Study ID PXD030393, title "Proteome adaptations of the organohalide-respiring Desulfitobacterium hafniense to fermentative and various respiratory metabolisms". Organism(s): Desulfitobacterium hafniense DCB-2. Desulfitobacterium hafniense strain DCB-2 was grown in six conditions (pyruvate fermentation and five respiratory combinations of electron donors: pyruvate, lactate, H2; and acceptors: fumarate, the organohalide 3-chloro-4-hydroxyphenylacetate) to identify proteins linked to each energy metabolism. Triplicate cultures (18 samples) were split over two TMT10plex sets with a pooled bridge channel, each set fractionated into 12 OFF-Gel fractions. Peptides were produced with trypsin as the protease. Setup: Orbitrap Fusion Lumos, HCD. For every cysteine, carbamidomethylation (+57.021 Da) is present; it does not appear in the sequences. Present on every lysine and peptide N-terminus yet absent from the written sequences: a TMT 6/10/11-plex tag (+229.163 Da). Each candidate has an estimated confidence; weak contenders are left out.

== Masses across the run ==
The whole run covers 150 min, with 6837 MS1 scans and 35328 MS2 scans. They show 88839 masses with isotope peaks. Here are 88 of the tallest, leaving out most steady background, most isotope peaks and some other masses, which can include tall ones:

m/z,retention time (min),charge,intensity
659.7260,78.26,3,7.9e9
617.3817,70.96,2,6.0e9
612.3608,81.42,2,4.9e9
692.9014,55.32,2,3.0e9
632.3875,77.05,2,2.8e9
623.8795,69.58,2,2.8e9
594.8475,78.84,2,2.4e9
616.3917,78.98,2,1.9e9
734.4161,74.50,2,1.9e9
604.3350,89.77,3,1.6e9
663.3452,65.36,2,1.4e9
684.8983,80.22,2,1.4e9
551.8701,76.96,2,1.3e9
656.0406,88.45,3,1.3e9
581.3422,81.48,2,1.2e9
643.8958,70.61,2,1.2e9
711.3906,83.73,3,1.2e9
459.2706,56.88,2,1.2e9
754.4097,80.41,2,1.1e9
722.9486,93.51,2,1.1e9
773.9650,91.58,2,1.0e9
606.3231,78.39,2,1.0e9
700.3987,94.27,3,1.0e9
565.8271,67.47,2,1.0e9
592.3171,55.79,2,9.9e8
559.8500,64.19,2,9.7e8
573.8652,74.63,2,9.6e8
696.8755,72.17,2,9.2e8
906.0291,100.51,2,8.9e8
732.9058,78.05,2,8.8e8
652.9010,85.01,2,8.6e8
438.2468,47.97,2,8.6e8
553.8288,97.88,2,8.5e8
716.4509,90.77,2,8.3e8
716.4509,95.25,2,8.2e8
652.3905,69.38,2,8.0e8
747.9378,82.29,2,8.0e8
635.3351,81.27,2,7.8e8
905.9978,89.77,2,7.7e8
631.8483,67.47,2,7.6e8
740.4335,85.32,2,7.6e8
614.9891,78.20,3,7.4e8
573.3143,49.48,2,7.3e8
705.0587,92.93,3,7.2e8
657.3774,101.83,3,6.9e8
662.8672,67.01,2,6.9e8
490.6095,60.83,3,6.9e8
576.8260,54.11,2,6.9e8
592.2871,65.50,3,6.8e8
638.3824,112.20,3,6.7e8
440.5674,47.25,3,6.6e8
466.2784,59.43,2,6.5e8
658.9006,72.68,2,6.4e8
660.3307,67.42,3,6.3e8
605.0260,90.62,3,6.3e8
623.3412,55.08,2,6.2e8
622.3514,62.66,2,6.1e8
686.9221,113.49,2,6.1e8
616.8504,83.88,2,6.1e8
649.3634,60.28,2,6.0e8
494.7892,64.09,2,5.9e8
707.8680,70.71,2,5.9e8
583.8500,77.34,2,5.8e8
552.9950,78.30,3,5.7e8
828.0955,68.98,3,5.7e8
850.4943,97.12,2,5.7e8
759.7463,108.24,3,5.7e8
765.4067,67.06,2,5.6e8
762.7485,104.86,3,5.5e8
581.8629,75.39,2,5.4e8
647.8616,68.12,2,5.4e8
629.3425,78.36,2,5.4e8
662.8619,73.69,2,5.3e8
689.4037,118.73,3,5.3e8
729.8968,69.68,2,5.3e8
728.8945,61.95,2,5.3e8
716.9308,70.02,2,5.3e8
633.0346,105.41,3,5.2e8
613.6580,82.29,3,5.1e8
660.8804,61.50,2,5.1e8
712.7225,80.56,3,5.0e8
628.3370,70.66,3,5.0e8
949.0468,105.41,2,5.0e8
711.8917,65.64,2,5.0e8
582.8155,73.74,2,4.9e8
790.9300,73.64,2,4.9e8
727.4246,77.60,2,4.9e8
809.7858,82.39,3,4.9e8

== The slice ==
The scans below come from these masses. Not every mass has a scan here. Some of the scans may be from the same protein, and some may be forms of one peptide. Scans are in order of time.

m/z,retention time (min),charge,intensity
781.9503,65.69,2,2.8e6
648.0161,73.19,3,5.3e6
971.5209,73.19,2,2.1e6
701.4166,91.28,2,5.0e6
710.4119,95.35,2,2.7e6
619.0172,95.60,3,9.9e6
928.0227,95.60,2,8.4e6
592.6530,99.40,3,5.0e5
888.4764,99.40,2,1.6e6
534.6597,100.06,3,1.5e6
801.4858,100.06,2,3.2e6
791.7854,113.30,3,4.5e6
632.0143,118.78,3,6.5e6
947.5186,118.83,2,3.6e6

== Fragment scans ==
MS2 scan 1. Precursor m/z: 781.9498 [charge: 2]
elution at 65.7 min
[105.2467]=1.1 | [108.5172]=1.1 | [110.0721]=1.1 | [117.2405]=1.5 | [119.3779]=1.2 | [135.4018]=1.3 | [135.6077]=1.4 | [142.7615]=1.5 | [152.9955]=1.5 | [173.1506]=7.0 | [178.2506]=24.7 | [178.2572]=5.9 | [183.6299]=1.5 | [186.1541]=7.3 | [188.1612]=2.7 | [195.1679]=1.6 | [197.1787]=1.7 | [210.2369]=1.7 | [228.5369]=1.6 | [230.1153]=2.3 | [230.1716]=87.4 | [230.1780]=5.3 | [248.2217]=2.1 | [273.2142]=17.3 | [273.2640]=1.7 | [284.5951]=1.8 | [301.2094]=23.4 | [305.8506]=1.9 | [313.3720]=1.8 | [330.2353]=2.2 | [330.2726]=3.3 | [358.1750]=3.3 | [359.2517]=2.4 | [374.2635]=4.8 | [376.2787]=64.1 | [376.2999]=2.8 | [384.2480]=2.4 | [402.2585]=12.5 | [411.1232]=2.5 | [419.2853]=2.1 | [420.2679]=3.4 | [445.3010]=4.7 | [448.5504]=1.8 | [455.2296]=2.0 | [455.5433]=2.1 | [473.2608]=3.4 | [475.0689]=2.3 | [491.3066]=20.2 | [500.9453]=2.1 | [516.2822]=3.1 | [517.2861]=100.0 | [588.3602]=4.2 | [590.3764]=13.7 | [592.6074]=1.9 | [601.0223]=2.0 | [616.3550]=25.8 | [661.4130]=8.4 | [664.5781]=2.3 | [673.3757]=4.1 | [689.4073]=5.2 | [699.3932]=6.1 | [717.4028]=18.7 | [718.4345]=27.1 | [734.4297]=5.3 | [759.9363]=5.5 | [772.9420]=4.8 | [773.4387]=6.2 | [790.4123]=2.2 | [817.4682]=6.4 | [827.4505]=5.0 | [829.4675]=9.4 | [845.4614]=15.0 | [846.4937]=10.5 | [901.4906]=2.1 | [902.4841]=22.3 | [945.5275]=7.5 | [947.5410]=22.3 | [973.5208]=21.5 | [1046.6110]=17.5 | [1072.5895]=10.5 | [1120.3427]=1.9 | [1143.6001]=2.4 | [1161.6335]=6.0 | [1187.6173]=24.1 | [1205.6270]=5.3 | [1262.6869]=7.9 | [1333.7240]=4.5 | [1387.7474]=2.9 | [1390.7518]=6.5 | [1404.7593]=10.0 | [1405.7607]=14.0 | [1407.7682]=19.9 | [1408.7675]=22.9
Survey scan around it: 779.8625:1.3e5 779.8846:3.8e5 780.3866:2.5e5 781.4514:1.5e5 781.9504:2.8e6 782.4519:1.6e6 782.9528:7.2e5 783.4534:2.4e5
Matched peaks:
y1	376.2787
y2	491.3066
y3	590.3764
y4	661.4130
y5	718.4345
y6	846.4937
y7	947.5410
y8	1046.6110
y9	1161.6335
y10	1262.6869
b1	301.2094
b2	402.2585
b3	517.2861
b4	616.3550
b5	717.4028
b6	845.4614
b7	902.4841
b8	973.5208
b9	1072.5895
b10	1187.6173
y1-NH3	359.2517
y6-NH3	829.4675
b2-H2O	384.2480
b5-H2O	699.3932
b6-H2O	827.4505
a1	273.2142
a2	374.2635
a4	588.3602
a5	689.4073
a6	817.4682
a8	945.5275
prec-H2O++	772.9420
prec-NH3++	773.4387
int(TQ)	230.1153
int(TQGA)	358.1750
intact tag	230.1716
Candidate sequences:
1. ATDVTQGAVDK, 99%

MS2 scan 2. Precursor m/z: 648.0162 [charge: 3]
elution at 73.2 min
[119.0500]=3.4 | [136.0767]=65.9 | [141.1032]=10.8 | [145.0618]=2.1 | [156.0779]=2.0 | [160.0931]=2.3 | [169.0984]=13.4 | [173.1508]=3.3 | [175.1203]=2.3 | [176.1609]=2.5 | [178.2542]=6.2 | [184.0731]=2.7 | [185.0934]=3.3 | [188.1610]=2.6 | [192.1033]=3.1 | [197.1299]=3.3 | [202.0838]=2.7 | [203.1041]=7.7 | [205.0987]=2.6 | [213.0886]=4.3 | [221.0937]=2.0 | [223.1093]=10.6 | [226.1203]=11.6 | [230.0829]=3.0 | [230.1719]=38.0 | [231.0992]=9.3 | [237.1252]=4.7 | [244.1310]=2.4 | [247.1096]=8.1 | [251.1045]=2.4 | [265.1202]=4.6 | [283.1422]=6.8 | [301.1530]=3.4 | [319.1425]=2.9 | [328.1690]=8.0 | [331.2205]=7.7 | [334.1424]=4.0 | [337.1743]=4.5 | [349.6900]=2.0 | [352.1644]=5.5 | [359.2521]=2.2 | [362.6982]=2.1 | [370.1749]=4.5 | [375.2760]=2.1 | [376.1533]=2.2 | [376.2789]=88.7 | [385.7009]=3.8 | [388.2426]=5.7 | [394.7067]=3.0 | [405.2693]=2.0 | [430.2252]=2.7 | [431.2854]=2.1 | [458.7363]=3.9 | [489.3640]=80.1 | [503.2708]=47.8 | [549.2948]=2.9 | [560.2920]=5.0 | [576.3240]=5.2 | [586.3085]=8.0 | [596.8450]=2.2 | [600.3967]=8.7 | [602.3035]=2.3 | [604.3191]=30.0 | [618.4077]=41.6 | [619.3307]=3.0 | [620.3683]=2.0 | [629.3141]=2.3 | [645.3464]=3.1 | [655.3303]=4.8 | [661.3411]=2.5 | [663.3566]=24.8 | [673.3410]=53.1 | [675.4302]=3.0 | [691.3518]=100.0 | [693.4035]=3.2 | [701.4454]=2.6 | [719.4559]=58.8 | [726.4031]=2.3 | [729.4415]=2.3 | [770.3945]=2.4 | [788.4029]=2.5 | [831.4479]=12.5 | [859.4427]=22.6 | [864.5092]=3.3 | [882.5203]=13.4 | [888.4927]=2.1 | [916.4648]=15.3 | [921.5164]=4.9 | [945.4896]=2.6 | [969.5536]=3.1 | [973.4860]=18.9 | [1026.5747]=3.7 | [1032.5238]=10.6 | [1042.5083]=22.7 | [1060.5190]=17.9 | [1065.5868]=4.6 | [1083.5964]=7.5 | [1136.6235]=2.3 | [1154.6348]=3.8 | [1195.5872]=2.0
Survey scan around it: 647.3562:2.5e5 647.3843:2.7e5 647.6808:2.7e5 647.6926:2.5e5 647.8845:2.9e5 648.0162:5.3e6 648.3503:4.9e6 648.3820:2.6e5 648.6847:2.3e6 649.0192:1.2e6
Matched peaks:
y1	376.2789
y2	489.3640
y3	618.4077
y4	719.4559
y5	882.5203
y6	969.5536
y7	1026.5747
y8	1083.5964
y9	1154.6348
b1	331.2205
b2	388.2426
b3	503.2708
b4	604.3191
b5	691.3518
b6	788.4029
b7	859.4427
b8	916.4648
b9	973.4860
b10	1060.5190
y1-NH3	359.2521
y3-H2O	600.3967
y4-H2O	701.4454
y5-H2O	864.5092
y8-H2O	1065.5868
y9-H2O	1136.6235
b4-H2O	586.3085
b5-H2O	673.3410
b6-H2O	770.3945
b10-H2O	1042.5083
a4	576.3240
a5	663.3566
a7	831.4479
a9	945.4896
a10	1032.5238
int(PA-CO)	141.1032
int(GS)	145.0618
int(PA)	169.0984
int(GGS-H2O)	184.0731
int(SP)	185.0934
int(GGS)	202.0838
int(TE-CO)	203.1041
int(TE-H2O)	213.0886
int(SY-CO)	223.1093
int(PAG)	226.1203
int(TE)	231.0992
int(YT-CO)	237.1252
int(YT-H2O)	247.1096
int(SY)	251.1045
int(YT)	265.1202
int(PAGG)	283.1422
int(PAGGS)	370.1749
imm. Y	136.0767
intact tag	230.1719
Candidate sequences:
1. TGDTSPAGGSYTELK, 99%

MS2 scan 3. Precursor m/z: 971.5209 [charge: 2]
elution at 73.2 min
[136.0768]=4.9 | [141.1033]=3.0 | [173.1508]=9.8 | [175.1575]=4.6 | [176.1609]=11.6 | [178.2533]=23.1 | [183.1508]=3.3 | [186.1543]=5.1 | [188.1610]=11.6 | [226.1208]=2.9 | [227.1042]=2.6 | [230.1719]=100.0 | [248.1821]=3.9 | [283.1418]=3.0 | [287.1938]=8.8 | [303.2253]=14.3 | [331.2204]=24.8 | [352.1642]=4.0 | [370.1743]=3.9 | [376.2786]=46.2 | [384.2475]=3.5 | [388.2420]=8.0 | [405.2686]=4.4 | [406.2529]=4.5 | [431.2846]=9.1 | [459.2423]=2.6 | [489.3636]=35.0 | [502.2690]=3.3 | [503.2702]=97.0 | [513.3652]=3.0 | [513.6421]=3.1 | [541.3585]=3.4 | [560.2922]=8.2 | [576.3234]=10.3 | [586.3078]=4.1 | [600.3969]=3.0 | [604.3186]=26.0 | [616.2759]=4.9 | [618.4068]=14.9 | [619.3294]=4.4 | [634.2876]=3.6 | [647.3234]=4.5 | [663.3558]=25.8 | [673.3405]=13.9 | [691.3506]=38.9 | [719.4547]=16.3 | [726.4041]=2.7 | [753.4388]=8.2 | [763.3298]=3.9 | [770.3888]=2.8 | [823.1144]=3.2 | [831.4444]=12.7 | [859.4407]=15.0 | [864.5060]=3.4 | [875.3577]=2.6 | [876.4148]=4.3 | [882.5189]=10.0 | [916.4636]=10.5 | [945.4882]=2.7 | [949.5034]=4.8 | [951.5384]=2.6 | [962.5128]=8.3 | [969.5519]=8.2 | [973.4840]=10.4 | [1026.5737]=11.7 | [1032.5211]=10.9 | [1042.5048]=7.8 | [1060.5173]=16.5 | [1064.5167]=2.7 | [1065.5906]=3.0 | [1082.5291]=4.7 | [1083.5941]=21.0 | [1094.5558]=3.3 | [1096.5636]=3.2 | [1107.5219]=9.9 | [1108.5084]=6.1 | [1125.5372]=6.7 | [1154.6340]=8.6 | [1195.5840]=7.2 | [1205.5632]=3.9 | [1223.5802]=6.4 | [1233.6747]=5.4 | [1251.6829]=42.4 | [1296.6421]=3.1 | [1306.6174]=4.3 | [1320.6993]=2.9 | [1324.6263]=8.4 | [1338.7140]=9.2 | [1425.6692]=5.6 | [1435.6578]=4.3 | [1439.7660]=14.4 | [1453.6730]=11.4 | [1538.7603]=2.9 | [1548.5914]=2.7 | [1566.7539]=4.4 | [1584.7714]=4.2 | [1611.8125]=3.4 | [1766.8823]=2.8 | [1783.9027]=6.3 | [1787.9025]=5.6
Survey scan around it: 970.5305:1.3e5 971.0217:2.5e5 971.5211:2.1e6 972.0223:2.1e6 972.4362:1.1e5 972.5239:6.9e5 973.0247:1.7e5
The same neutral mass as scan 2, in a different charge state and at about the same time. Shared peaks include that scan's y2, y3, y4, y5, y6, y7, y8 and y9.
Matched peaks:
y1	376.2786
y2	489.3636
y3	618.4068
y4	719.4547
y5	882.5189
y6	969.5519
y7	1026.5737
y8	1083.5941
y9	1154.6340
y10	1251.6829
y11	1338.7140
y12	1439.7660
y14	1611.8125
b1	331.2204
b2	388.2420
b3	503.2702
b4	604.3186
b5	691.3506
b7	859.4407
b8	916.4636
b9	973.4840
b10	1060.5173
b11	1223.5802
b12	1324.6263
b13	1453.6730
b14	1566.7539
y3-H2O	600.3969
y5-H2O	864.5060
y6-H2O	951.5384
y8-H2O	1065.5906
y10-H2O	1233.6747
y11-H2O	1320.6993
b4-H2O	586.3078
b5-H2O	673.3405
b6-H2O	770.3888
b10-H2O	1042.5048
b11-H2O	1205.5632
b12-H2O	1306.6174
b13-H2O	1435.6578
a1	303.2253
a4	576.3234
a5	663.3558
a7	831.4444
a9	945.4882
a10	1032.5211
a11	1195.5840
a12	1296.6421
a13	1425.6692
a14	1538.7603
prec-H2O++	962.5128
int(PAG)	226.1208
int(PAGG)	283.1418
int(PAGGS)	370.1743
imm. Y	136.0768
intact tag	230.1719
Candidate sequences:
1. TGDTSPAGGSYTELK, 99%

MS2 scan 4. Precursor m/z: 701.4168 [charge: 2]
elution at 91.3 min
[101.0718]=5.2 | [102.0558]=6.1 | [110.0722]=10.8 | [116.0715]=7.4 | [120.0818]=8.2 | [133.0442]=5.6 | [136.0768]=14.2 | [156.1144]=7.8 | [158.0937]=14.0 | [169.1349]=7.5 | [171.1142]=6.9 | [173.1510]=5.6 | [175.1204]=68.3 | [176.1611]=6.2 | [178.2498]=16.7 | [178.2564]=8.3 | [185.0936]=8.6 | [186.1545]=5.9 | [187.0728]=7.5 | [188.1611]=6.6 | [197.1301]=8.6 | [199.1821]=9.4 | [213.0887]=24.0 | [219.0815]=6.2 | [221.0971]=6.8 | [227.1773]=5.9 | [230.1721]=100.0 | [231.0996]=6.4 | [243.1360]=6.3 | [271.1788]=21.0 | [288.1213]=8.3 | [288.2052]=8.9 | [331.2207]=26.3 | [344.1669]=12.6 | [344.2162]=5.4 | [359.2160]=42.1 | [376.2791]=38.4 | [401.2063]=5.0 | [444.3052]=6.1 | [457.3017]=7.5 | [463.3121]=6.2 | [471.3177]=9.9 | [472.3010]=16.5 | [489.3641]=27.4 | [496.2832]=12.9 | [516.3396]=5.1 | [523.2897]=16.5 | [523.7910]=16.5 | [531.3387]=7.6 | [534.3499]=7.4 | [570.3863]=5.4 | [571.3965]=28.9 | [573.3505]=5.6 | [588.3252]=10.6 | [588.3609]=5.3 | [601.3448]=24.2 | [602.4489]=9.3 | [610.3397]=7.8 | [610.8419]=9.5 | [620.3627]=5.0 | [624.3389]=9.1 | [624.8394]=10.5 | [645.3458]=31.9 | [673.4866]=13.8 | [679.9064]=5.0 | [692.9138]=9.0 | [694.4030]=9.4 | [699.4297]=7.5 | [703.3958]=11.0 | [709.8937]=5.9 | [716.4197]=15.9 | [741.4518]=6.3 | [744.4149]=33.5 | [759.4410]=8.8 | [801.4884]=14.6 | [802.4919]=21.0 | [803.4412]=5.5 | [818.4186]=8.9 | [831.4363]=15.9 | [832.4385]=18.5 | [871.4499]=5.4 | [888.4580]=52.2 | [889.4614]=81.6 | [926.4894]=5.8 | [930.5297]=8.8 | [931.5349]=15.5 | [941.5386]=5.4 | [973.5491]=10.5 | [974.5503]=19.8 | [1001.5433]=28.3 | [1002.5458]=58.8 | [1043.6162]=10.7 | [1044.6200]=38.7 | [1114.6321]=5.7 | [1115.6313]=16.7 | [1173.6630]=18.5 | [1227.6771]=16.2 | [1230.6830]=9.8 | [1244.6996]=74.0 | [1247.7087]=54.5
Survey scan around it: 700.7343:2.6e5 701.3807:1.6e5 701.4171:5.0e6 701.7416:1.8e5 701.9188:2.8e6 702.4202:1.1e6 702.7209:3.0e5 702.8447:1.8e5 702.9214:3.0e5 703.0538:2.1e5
Matched peaks:
y1	175.1204
y2	288.2052
y5	571.3965
y7	801.4884
y8	930.5297
y9	1043.6162
b1	359.2160
b2	472.3010
b3	601.3448
b5	831.4363
b6	888.4580
b7	1001.5433
b8	1114.6321
y1-NH3	158.0937
y2-NH3	271.1788
a1	331.2207
a2	444.3052
a3	573.3505
a5	803.4412
a7	973.5491
int(TEG)	288.1213
int(TEGL)	401.2063
imm. E	102.0558
intact tag	230.1721
Candidate sequences:
1. ELETEGLILR, 99%

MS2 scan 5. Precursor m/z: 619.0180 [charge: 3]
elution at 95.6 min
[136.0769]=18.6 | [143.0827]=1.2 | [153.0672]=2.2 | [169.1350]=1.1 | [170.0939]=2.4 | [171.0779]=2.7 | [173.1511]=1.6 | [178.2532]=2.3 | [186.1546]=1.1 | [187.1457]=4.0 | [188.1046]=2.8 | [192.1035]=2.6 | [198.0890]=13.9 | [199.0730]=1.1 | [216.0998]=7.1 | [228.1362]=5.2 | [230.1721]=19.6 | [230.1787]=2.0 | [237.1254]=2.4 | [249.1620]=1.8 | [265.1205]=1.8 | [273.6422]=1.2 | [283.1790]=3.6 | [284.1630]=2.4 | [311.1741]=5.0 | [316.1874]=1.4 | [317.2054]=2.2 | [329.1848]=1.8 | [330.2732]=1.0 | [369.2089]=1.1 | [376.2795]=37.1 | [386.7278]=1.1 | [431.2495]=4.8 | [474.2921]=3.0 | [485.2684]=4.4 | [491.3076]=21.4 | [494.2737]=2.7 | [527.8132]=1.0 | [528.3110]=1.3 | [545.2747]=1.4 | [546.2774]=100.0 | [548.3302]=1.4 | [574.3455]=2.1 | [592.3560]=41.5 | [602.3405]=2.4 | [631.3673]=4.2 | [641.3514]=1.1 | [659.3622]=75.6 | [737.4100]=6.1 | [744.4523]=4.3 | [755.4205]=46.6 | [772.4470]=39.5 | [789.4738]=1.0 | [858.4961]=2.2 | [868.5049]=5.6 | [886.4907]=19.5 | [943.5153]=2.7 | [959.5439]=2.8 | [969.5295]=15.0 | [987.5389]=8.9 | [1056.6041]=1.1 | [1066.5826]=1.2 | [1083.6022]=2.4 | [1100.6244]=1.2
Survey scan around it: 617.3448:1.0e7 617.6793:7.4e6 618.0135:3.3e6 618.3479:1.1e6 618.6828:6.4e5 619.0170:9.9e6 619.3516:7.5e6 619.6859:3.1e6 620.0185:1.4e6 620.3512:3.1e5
Matched peaks:
y1	376.2795
y2	491.3076
y3	592.3560
y4	755.4205
y5	868.5049
y7	1083.6022
b1	317.2054
b2	431.2495
b3	546.2774
b4	659.3622
b5	772.4470
b6	886.4907
b7	987.5389
b8	1100.6244
y3-H2O	574.3455
y4-H2O	737.4100
y4-H2O++	369.2089
b4-H2O	641.3514
b7-H2O	969.5295
a4	631.3673
a5	744.4523
a6	858.4961
a7	959.5439
int(NT-CO)	188.1046
int(NT-H2O)	198.0890
int(NT)	216.0998
int(IN)	228.1362
int(YT-CO)	237.1254
int(YT)	265.1205
int(INT-H2O)	311.1741
int(INT)	329.1848
imm. Y	136.0769
intact tag	230.1721
Candidate sequences:
1. SNDIINTLYTDK, 99%

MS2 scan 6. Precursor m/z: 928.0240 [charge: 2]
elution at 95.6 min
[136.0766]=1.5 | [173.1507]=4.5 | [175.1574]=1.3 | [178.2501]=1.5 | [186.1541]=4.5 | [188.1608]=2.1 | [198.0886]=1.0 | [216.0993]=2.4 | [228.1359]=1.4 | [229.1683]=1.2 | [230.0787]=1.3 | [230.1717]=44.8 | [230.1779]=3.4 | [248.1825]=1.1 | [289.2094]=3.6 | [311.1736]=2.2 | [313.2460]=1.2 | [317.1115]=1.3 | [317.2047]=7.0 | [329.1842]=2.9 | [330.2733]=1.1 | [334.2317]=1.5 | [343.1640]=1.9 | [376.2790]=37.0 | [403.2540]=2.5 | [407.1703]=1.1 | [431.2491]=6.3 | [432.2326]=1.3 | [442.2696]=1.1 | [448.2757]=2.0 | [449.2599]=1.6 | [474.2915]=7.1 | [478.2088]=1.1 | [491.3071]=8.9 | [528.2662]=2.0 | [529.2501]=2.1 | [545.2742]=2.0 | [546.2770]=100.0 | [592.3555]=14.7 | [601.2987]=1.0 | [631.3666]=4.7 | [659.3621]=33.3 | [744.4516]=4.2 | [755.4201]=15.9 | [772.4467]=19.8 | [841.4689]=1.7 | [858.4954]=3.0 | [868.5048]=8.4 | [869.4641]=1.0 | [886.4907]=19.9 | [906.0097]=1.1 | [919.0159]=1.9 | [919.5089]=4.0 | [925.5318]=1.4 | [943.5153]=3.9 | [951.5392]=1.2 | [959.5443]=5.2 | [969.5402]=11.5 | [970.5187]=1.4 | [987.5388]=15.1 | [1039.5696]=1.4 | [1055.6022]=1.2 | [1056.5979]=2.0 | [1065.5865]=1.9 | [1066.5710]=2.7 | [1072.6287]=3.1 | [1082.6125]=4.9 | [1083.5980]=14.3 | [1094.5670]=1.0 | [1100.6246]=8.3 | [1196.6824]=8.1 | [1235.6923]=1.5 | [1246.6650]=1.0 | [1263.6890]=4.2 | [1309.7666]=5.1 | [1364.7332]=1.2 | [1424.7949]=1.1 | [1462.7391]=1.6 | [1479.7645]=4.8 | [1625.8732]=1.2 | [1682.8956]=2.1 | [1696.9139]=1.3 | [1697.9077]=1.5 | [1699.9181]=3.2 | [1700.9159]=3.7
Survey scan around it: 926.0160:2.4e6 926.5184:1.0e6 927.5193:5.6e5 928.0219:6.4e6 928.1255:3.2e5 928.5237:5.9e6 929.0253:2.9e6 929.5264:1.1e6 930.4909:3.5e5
Same neutral mass as scan 5, at another charge and at about the same time. Shared peaks include that scan's b7, b8, y1, y2, y3, y4, y5 and y7.
Matched peaks:
y1	376.2790
y2	491.3071
y3	592.3555
y4	755.4201
y5	868.5048
y7	1083.5980
y8	1196.6824
y9	1309.7666
y10	1424.7949
b1	317.2047
b2	431.2491
b3	546.2770
b4	659.3621
b5	772.4467
b6	886.4907
b7	987.5388
b8	1100.6246
b9	1263.6890
b10	1364.7332
b11	1479.7645
y6-H2O	951.5392
y7-H2O	1065.5865
y7-NH3	1066.5710
b3-H2O	528.2662
b3-NH3	529.2501
b6-NH3	869.4641
b7-NH3	970.5187
b8-H2O	1082.6125
b9-NH3	1246.6650
b11-NH3	1462.7391
a1	289.2094
a2	403.2540
a4	631.3666
a5	744.4516
a6	858.4954
a7	959.5443
a8	1072.6287
a9	1235.6923
prec-H2O++	919.0159
prec-NH3++	919.5089
int(NT-H2O)	198.0886
int(NT)	216.0993
int(IN)	228.1359
int(ND)	230.0787
int(INT-H2O)	311.1736
int(INT)	329.1842
int(NDI)	343.1640
int(IINT)	442.2696
imm. Y	136.0766
intact tag	230.1717
Candidate sequences:
1. SNDIINTLYTDK, 99%

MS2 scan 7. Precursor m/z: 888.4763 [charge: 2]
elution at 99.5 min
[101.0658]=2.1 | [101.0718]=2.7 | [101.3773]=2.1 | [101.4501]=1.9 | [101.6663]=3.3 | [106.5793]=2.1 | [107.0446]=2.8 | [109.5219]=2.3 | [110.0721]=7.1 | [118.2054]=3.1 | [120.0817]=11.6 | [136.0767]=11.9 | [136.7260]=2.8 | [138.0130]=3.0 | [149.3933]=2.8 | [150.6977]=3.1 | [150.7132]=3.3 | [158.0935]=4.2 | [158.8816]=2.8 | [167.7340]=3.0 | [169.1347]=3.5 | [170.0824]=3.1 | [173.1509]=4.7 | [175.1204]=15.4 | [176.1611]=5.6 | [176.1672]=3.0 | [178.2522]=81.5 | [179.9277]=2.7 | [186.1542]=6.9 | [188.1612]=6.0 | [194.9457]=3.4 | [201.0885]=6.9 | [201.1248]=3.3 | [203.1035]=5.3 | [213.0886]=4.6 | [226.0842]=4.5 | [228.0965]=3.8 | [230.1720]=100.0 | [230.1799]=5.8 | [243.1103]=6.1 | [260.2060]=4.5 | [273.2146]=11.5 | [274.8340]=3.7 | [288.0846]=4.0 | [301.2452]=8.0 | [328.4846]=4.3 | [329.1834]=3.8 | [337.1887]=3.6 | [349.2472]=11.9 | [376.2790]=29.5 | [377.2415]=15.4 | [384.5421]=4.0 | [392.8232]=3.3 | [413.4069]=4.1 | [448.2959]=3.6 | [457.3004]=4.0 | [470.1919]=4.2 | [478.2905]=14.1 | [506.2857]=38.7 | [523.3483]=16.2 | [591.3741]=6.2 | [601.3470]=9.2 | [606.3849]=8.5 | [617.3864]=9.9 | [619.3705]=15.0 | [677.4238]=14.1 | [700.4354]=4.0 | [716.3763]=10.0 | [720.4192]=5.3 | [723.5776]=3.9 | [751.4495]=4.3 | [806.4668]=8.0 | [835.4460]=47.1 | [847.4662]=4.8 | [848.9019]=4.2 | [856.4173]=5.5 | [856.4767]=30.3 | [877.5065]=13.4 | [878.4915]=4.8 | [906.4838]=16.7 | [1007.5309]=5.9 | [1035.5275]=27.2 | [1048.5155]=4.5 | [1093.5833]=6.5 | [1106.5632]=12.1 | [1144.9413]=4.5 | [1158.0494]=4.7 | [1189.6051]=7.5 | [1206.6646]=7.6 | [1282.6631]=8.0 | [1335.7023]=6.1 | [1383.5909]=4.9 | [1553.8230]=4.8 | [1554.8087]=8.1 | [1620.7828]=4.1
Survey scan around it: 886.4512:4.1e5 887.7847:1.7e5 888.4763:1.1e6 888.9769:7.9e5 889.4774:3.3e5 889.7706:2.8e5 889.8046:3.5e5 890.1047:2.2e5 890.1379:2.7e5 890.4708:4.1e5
Matched peaks:
y1	376.2790
y2	523.3483
b1	377.2415
b2	506.2857
b3	619.3705
b4	720.4192
b5	835.4460
b6	906.4838
b7	1035.5275
b8	1106.5632
y3-CH4SO	606.3849
y4-CH4SO	677.4238
y5-CH4SO	806.4668
y6-CH4SO	877.5065
y8-CH4SO	1093.5833
y9-CH4SO	1206.6646
y10-CH4SO	1335.7023
b9-CH4SO	1189.6051
a1	349.2472
a2	478.2905
a3	591.3741
a6	878.4915
a7	1007.5309
prec-CH4SO++	856.4767
imm. F	120.0817
intact tag	230.1720
Candidate sequences:
1. FELTDAEAM(+15.99)FK, 99%

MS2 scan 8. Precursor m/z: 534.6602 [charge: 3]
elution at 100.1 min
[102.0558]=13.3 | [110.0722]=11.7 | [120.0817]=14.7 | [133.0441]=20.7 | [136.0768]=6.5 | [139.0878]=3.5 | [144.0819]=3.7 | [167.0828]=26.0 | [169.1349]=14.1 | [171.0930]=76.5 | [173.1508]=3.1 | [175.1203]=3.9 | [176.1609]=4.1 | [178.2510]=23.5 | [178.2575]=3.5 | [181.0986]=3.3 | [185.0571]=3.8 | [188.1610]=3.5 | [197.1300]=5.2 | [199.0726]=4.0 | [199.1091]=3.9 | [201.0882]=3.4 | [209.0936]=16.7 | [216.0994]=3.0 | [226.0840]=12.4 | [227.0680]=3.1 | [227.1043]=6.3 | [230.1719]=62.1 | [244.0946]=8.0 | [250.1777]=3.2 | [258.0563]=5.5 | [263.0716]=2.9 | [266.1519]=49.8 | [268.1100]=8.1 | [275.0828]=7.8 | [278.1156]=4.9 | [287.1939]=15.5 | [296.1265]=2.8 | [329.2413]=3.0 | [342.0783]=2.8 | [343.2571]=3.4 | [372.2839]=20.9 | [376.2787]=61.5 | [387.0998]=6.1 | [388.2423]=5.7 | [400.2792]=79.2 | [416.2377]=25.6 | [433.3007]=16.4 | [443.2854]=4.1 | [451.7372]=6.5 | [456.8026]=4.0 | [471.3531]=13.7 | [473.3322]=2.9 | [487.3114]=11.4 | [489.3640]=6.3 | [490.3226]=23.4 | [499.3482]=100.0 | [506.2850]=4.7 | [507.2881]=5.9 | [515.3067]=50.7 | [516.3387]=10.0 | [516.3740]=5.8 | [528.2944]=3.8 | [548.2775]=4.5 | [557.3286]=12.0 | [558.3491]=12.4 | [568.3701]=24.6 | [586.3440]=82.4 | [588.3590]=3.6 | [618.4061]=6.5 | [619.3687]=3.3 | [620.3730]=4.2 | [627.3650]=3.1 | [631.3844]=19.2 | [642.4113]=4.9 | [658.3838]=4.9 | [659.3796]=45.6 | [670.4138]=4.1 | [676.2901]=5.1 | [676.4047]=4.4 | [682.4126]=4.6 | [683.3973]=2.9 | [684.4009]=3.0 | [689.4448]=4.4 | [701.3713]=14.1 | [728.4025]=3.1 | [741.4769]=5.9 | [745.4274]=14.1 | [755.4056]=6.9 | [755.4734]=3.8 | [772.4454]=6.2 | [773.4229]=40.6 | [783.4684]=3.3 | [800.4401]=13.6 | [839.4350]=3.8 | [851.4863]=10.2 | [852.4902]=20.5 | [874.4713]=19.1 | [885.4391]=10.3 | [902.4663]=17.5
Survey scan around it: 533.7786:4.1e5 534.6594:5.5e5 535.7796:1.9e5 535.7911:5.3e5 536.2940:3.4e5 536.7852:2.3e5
Matched peaks:
y1	376.2787
y2	489.3640
y3	618.4061
y4	689.4448
b1	287.1939
b2	400.2792
b3	515.3067
b5	701.3713
b6	800.4401
y2-H2O	471.3531
a2	372.2839
a3	487.3114
a6	772.4454
imm. E	102.0558
intact tag	230.1719
Candidate sequences:
1. GLDEGVLAEIK, 99%

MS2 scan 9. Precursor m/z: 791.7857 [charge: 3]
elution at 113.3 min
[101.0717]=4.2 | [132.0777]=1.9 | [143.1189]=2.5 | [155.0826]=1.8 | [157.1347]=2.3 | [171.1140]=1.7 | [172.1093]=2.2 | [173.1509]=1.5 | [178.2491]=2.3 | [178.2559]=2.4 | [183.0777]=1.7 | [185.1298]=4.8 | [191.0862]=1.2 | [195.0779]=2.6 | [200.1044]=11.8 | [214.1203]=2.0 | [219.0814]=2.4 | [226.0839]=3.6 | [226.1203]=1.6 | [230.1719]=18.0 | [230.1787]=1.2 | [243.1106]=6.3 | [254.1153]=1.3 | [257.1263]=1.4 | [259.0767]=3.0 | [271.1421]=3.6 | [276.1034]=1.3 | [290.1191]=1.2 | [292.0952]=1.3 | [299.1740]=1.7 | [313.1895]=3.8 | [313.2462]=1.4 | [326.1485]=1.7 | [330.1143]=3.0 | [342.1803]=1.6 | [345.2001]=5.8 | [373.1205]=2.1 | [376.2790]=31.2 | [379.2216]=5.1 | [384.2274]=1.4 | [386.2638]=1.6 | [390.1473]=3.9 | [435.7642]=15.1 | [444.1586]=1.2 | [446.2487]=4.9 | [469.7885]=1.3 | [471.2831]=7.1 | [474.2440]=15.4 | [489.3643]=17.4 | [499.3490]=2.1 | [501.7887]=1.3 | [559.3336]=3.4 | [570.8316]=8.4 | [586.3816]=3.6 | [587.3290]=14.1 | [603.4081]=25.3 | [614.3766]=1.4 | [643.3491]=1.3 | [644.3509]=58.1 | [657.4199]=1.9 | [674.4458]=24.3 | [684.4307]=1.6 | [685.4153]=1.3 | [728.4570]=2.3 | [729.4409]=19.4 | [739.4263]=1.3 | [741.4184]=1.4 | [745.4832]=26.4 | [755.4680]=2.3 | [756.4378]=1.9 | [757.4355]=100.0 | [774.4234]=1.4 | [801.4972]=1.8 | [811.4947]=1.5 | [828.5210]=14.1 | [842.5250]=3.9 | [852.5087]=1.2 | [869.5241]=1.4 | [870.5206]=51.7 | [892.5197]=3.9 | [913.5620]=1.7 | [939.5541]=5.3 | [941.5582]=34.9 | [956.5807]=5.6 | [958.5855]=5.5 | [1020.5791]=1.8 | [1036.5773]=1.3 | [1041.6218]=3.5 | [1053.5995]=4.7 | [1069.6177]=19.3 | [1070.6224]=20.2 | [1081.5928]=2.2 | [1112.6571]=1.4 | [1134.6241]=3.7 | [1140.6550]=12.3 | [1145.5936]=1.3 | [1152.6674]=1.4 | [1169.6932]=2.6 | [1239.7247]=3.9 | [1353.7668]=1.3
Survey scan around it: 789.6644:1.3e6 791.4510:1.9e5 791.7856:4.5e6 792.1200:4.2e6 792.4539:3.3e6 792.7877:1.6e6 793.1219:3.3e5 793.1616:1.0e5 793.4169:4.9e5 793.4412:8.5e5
Matched peaks:
y1	376.2790
y2	489.3643
y3	603.4081
y4	674.4458
y5	745.4832
y6	892.5197
y7	1020.5791
y8	1134.6241
b1	345.2001
b2	474.2440
b3	587.3290
b4	644.3509
b5	757.4355
b6	870.5206
b7	941.5582
b8	1069.6177
b9	1140.6550
b10	1239.7247
b11	1353.7668
y3-NH3	586.3816
y4-NH3	657.4199
y5-NH3	728.4570
y6-CH4SO	828.5210
y7-CH4SO	956.5807
y8-CH4SO	1070.6224
y9-CH4SO	1169.6932
b5-H2O	739.4263
b6-H2O	852.5087
a2	446.2487
a3	559.3336
a5	729.4409
a6	842.5250
a7	913.5620
a8	1041.6218
a9	1112.6571
int(IG-CO)	143.1189
int(LA-CO)	157.1347
int(IG)	171.1140
int(AQ-CO)	172.1093
int(LA)	185.1298
int(M(+15.99)A-CO)	191.0862
int(AQ)	200.1044
int(VN)	214.1203
int(M(+15.99)A)	219.0814
int(NQ)	243.1106
int(AAN)	257.1263
int(AQA)	271.1421
int(QM(+15.99))	276.1034
int(M(+15.99)AA)	290.1191
int(QAV)	299.1740
int(LAQ)	313.1895
int(VNQ)	342.1803
int(LAQA)	384.2274
int(NQM(+15.99))	390.1473
imm. Q	101.0717
intact tag	230.1719
Candidate sequences:
1. DEIGILAQAVNQM(+15.99)AANLK, 99%

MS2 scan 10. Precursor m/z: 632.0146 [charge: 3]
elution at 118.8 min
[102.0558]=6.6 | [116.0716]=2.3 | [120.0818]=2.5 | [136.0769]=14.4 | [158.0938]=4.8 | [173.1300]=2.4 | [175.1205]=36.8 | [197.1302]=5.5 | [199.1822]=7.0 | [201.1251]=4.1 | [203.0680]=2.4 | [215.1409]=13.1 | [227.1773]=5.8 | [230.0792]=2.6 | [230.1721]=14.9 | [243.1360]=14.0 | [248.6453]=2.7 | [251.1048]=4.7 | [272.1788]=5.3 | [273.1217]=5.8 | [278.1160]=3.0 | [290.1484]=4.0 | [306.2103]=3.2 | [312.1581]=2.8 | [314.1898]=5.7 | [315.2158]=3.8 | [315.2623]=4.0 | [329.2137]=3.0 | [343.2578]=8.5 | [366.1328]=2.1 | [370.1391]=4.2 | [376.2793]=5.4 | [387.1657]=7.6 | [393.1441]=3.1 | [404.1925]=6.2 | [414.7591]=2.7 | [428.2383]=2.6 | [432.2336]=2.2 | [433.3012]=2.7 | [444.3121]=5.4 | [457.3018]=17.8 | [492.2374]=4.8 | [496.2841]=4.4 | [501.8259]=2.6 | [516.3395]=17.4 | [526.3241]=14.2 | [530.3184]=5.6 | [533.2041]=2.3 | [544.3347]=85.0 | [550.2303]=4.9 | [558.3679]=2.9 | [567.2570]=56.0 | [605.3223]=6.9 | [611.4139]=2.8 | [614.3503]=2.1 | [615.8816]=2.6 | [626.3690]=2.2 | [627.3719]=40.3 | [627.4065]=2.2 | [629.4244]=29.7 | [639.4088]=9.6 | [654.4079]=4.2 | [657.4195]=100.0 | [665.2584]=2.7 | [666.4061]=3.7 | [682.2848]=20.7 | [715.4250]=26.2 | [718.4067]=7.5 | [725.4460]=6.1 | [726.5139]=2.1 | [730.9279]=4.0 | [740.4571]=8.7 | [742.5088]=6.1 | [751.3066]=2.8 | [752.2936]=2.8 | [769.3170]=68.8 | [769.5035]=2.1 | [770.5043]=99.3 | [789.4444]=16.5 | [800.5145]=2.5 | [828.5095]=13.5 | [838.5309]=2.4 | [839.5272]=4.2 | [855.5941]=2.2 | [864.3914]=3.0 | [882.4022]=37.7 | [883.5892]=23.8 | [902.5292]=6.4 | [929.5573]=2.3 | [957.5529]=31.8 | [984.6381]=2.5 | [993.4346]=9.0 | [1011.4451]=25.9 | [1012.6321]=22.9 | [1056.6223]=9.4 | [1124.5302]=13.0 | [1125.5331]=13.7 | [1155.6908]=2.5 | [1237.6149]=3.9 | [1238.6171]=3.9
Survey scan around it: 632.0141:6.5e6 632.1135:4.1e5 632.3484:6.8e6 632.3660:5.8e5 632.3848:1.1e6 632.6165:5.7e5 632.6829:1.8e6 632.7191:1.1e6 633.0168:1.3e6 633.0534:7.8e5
Matched peaks:
y1	175.1205
y2	290.1484
y3	404.1925
y4	567.2570
y5	682.2848
y6	769.3170
y7	882.4022
y8	1011.4451
y9	1124.5302
y10	1237.6149
b1	343.2578
b2	457.3018
b3	544.3347
b4	657.4195
b5	770.5043
b6	883.5892
b7	1012.6321
y1-NH3	158.0938
y2-NH3	273.1217
y3-NH3	387.1657
y4-NH3	550.2303
y5-NH3	665.2584
y6-H2O	751.3066
y6-NH3	752.2936
y7-H2O	864.3914
y8-H2O	993.4346
b3-H2O	526.3241
b4-H2O	639.4088
a1	315.2623
a3	516.3395
a4	629.4244
a5	742.5088
a6	855.5941
a7	984.6381
int(SI-CO)	173.1300
int(IL-CO)	199.1822
int(SI)	201.1251
int(SD)	203.0680
int(LE-CO)	215.1409
int(IL)	227.1773
int(ND)	230.0792
int(LE)	243.1360
int(YN)	278.1160
int(SDY)	366.1328
int(DYN)	393.1441
imm. E	102.0558
imm. Y	136.0769
intact tag	230.1721
y9 iso1	1125.5331
y10 iso1	1238.6171
Candidate sequences:
1. LNSILLEISDYNDR, 99%
Probably mixed in: M(+15.99)DLLALVETDLDAM(+15.99)KK (4+, m/z 632.11): y1 376.2793, b2 492.2374, b3 605.3223, b4 718.4067, b5 789.4444, b6 902.5292

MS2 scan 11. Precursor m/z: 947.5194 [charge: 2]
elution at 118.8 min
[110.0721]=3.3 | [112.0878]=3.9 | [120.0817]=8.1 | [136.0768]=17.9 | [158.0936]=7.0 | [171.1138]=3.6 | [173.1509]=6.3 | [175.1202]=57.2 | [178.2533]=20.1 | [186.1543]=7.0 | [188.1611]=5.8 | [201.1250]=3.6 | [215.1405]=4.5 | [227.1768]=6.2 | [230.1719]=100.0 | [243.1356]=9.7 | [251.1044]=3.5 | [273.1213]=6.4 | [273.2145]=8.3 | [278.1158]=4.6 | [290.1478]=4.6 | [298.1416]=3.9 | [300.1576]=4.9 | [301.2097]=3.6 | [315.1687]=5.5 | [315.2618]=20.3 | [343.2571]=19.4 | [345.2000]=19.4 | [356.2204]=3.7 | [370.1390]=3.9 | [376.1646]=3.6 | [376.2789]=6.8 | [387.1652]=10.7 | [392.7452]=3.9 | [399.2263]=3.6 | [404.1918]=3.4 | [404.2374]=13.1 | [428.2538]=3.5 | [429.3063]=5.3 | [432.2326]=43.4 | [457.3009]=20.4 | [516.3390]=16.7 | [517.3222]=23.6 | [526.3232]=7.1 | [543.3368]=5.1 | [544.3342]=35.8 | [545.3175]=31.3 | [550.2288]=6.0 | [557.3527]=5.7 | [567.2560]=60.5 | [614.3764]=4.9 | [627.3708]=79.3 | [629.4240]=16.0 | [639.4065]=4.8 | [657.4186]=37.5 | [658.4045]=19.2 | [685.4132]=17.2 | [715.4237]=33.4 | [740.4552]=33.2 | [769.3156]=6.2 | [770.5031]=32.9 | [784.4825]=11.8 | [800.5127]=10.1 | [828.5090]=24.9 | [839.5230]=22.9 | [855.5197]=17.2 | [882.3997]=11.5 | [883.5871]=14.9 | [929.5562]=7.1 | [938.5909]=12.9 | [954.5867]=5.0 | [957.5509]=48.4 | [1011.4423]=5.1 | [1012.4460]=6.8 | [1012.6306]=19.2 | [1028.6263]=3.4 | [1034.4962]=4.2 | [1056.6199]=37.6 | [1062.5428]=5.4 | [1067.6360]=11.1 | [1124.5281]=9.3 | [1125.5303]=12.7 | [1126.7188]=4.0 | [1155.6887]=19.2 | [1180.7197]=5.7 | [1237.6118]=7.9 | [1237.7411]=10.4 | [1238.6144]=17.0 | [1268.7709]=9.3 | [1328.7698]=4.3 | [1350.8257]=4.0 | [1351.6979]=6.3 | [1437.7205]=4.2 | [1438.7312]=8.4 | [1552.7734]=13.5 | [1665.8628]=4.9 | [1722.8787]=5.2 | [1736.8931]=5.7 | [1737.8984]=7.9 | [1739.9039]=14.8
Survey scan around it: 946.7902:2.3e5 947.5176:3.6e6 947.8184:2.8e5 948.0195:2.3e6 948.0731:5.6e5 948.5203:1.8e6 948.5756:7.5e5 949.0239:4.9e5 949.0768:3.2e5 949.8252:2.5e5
The same neutral mass as scan 10, in a different charge state and at about the same time. The peaks in common include scan 10's y2, y3, y4, y6, y7, y8, y9 and y10.
Matched peaks:
y1	175.1202
y2	290.1478
y3	404.1918
y4	567.2560
y6	769.3156
y7	882.3997
y8	1011.4423
y9	1124.5281
y10	1237.6118
y12	1437.7205
b1	343.2571
b2	457.3009
b3	544.3342
b4	657.4186
b5	770.5031
b6	883.5871
b7	1012.6306
y1-NH3	158.0936
y2-NH3	273.1213
y3-NH3	387.1652
y4-NH3	550.2288
b3-H2O	526.3232
b4-H2O	639.4065
a1	315.2618
a2	429.3063
a3	516.3390
a4	629.4240
int(NSI)	315.1687
int(LLE)	356.2204
int(NSIL)	428.2538
imm. R-NH3	112.0878
imm. Y	136.0768
intact tag	230.1719
y9 iso1	1125.5303
Candidate sequences:
1. LNSILLEISDYNDR, 99%

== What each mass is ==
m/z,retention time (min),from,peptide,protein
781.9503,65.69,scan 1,ATDVTQGAVDK,Methyl-accepting chemotaxis sensory transducer (B8FPD3)
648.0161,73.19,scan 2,TGDTSPAGGSYTELK,N-acetylmuramoyl-L-alanine amidase (B8FWI7)
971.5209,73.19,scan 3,TGDTSPAGGSYTELK,N-acetylmuramoyl-L-alanine amidase (B8FWI7)
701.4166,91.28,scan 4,ELETEGLILR,GCN5-related N-acetyltransferase (B8G1A1)
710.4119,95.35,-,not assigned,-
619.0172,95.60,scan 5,SNDIINTLYTDK,Methyl-accepting chemotaxis sensory transducer (B8FPD3)
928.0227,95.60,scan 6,SNDIINTLYTDK,Methyl-accepting chemotaxis sensory transducer (B8FPD3)
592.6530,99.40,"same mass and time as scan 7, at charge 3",FELTDAEAM(+15.99)FK,GCN5-related N-acetyltransferase (B8G1A1)
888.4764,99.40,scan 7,FELTDAEAM(+15.99)FK,GCN5-related N-acetyltransferase (B8G1A1)
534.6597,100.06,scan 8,GLDEGVLAEIK,N-acetylmuramoyl-L-alanine amidase (B8FWI7)
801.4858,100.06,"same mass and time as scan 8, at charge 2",GLDEGVLAEIK,N-acetylmuramoyl-L-alanine amidase (B8FWI7)
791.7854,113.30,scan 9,DEIGILAQAVNQM(+15.99)AANLK,Methyl-accepting chemotaxis sensory transducer (B8FPD3)
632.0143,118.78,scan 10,LNSILLEISDYNDR,Methyl-accepting chemotaxis sensory transducer (B8FPD3)
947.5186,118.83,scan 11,LNSILLEISDYNDR,Methyl-accepting chemotaxis sensory transducer (B8FPD3)

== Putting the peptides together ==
- Scans 1, 5, 6, 9, 10 and 11: 4 peptides of Methyl-accepting chemotaxis sensory transducer (Dhaf_1610, B8FPD3). These scans cover residues 38-49, 161-174, 246-263 and 370-380 of its 572 residues.
- Scans 2, 3 and 8: 2 peptides of N-acetylmuramoyl-L-alanine amidase (Dhaf_4484, B8FWI7). These scans cover residues 93-103 and 405-419 of its 543 residues.
- Scans 4 and 7: 2 peptides of GCN5-related N-acetyltransferase (Dhaf_1259, B8G1A1). These scans cover residues 8-17 and 19-29 of its 189 residues.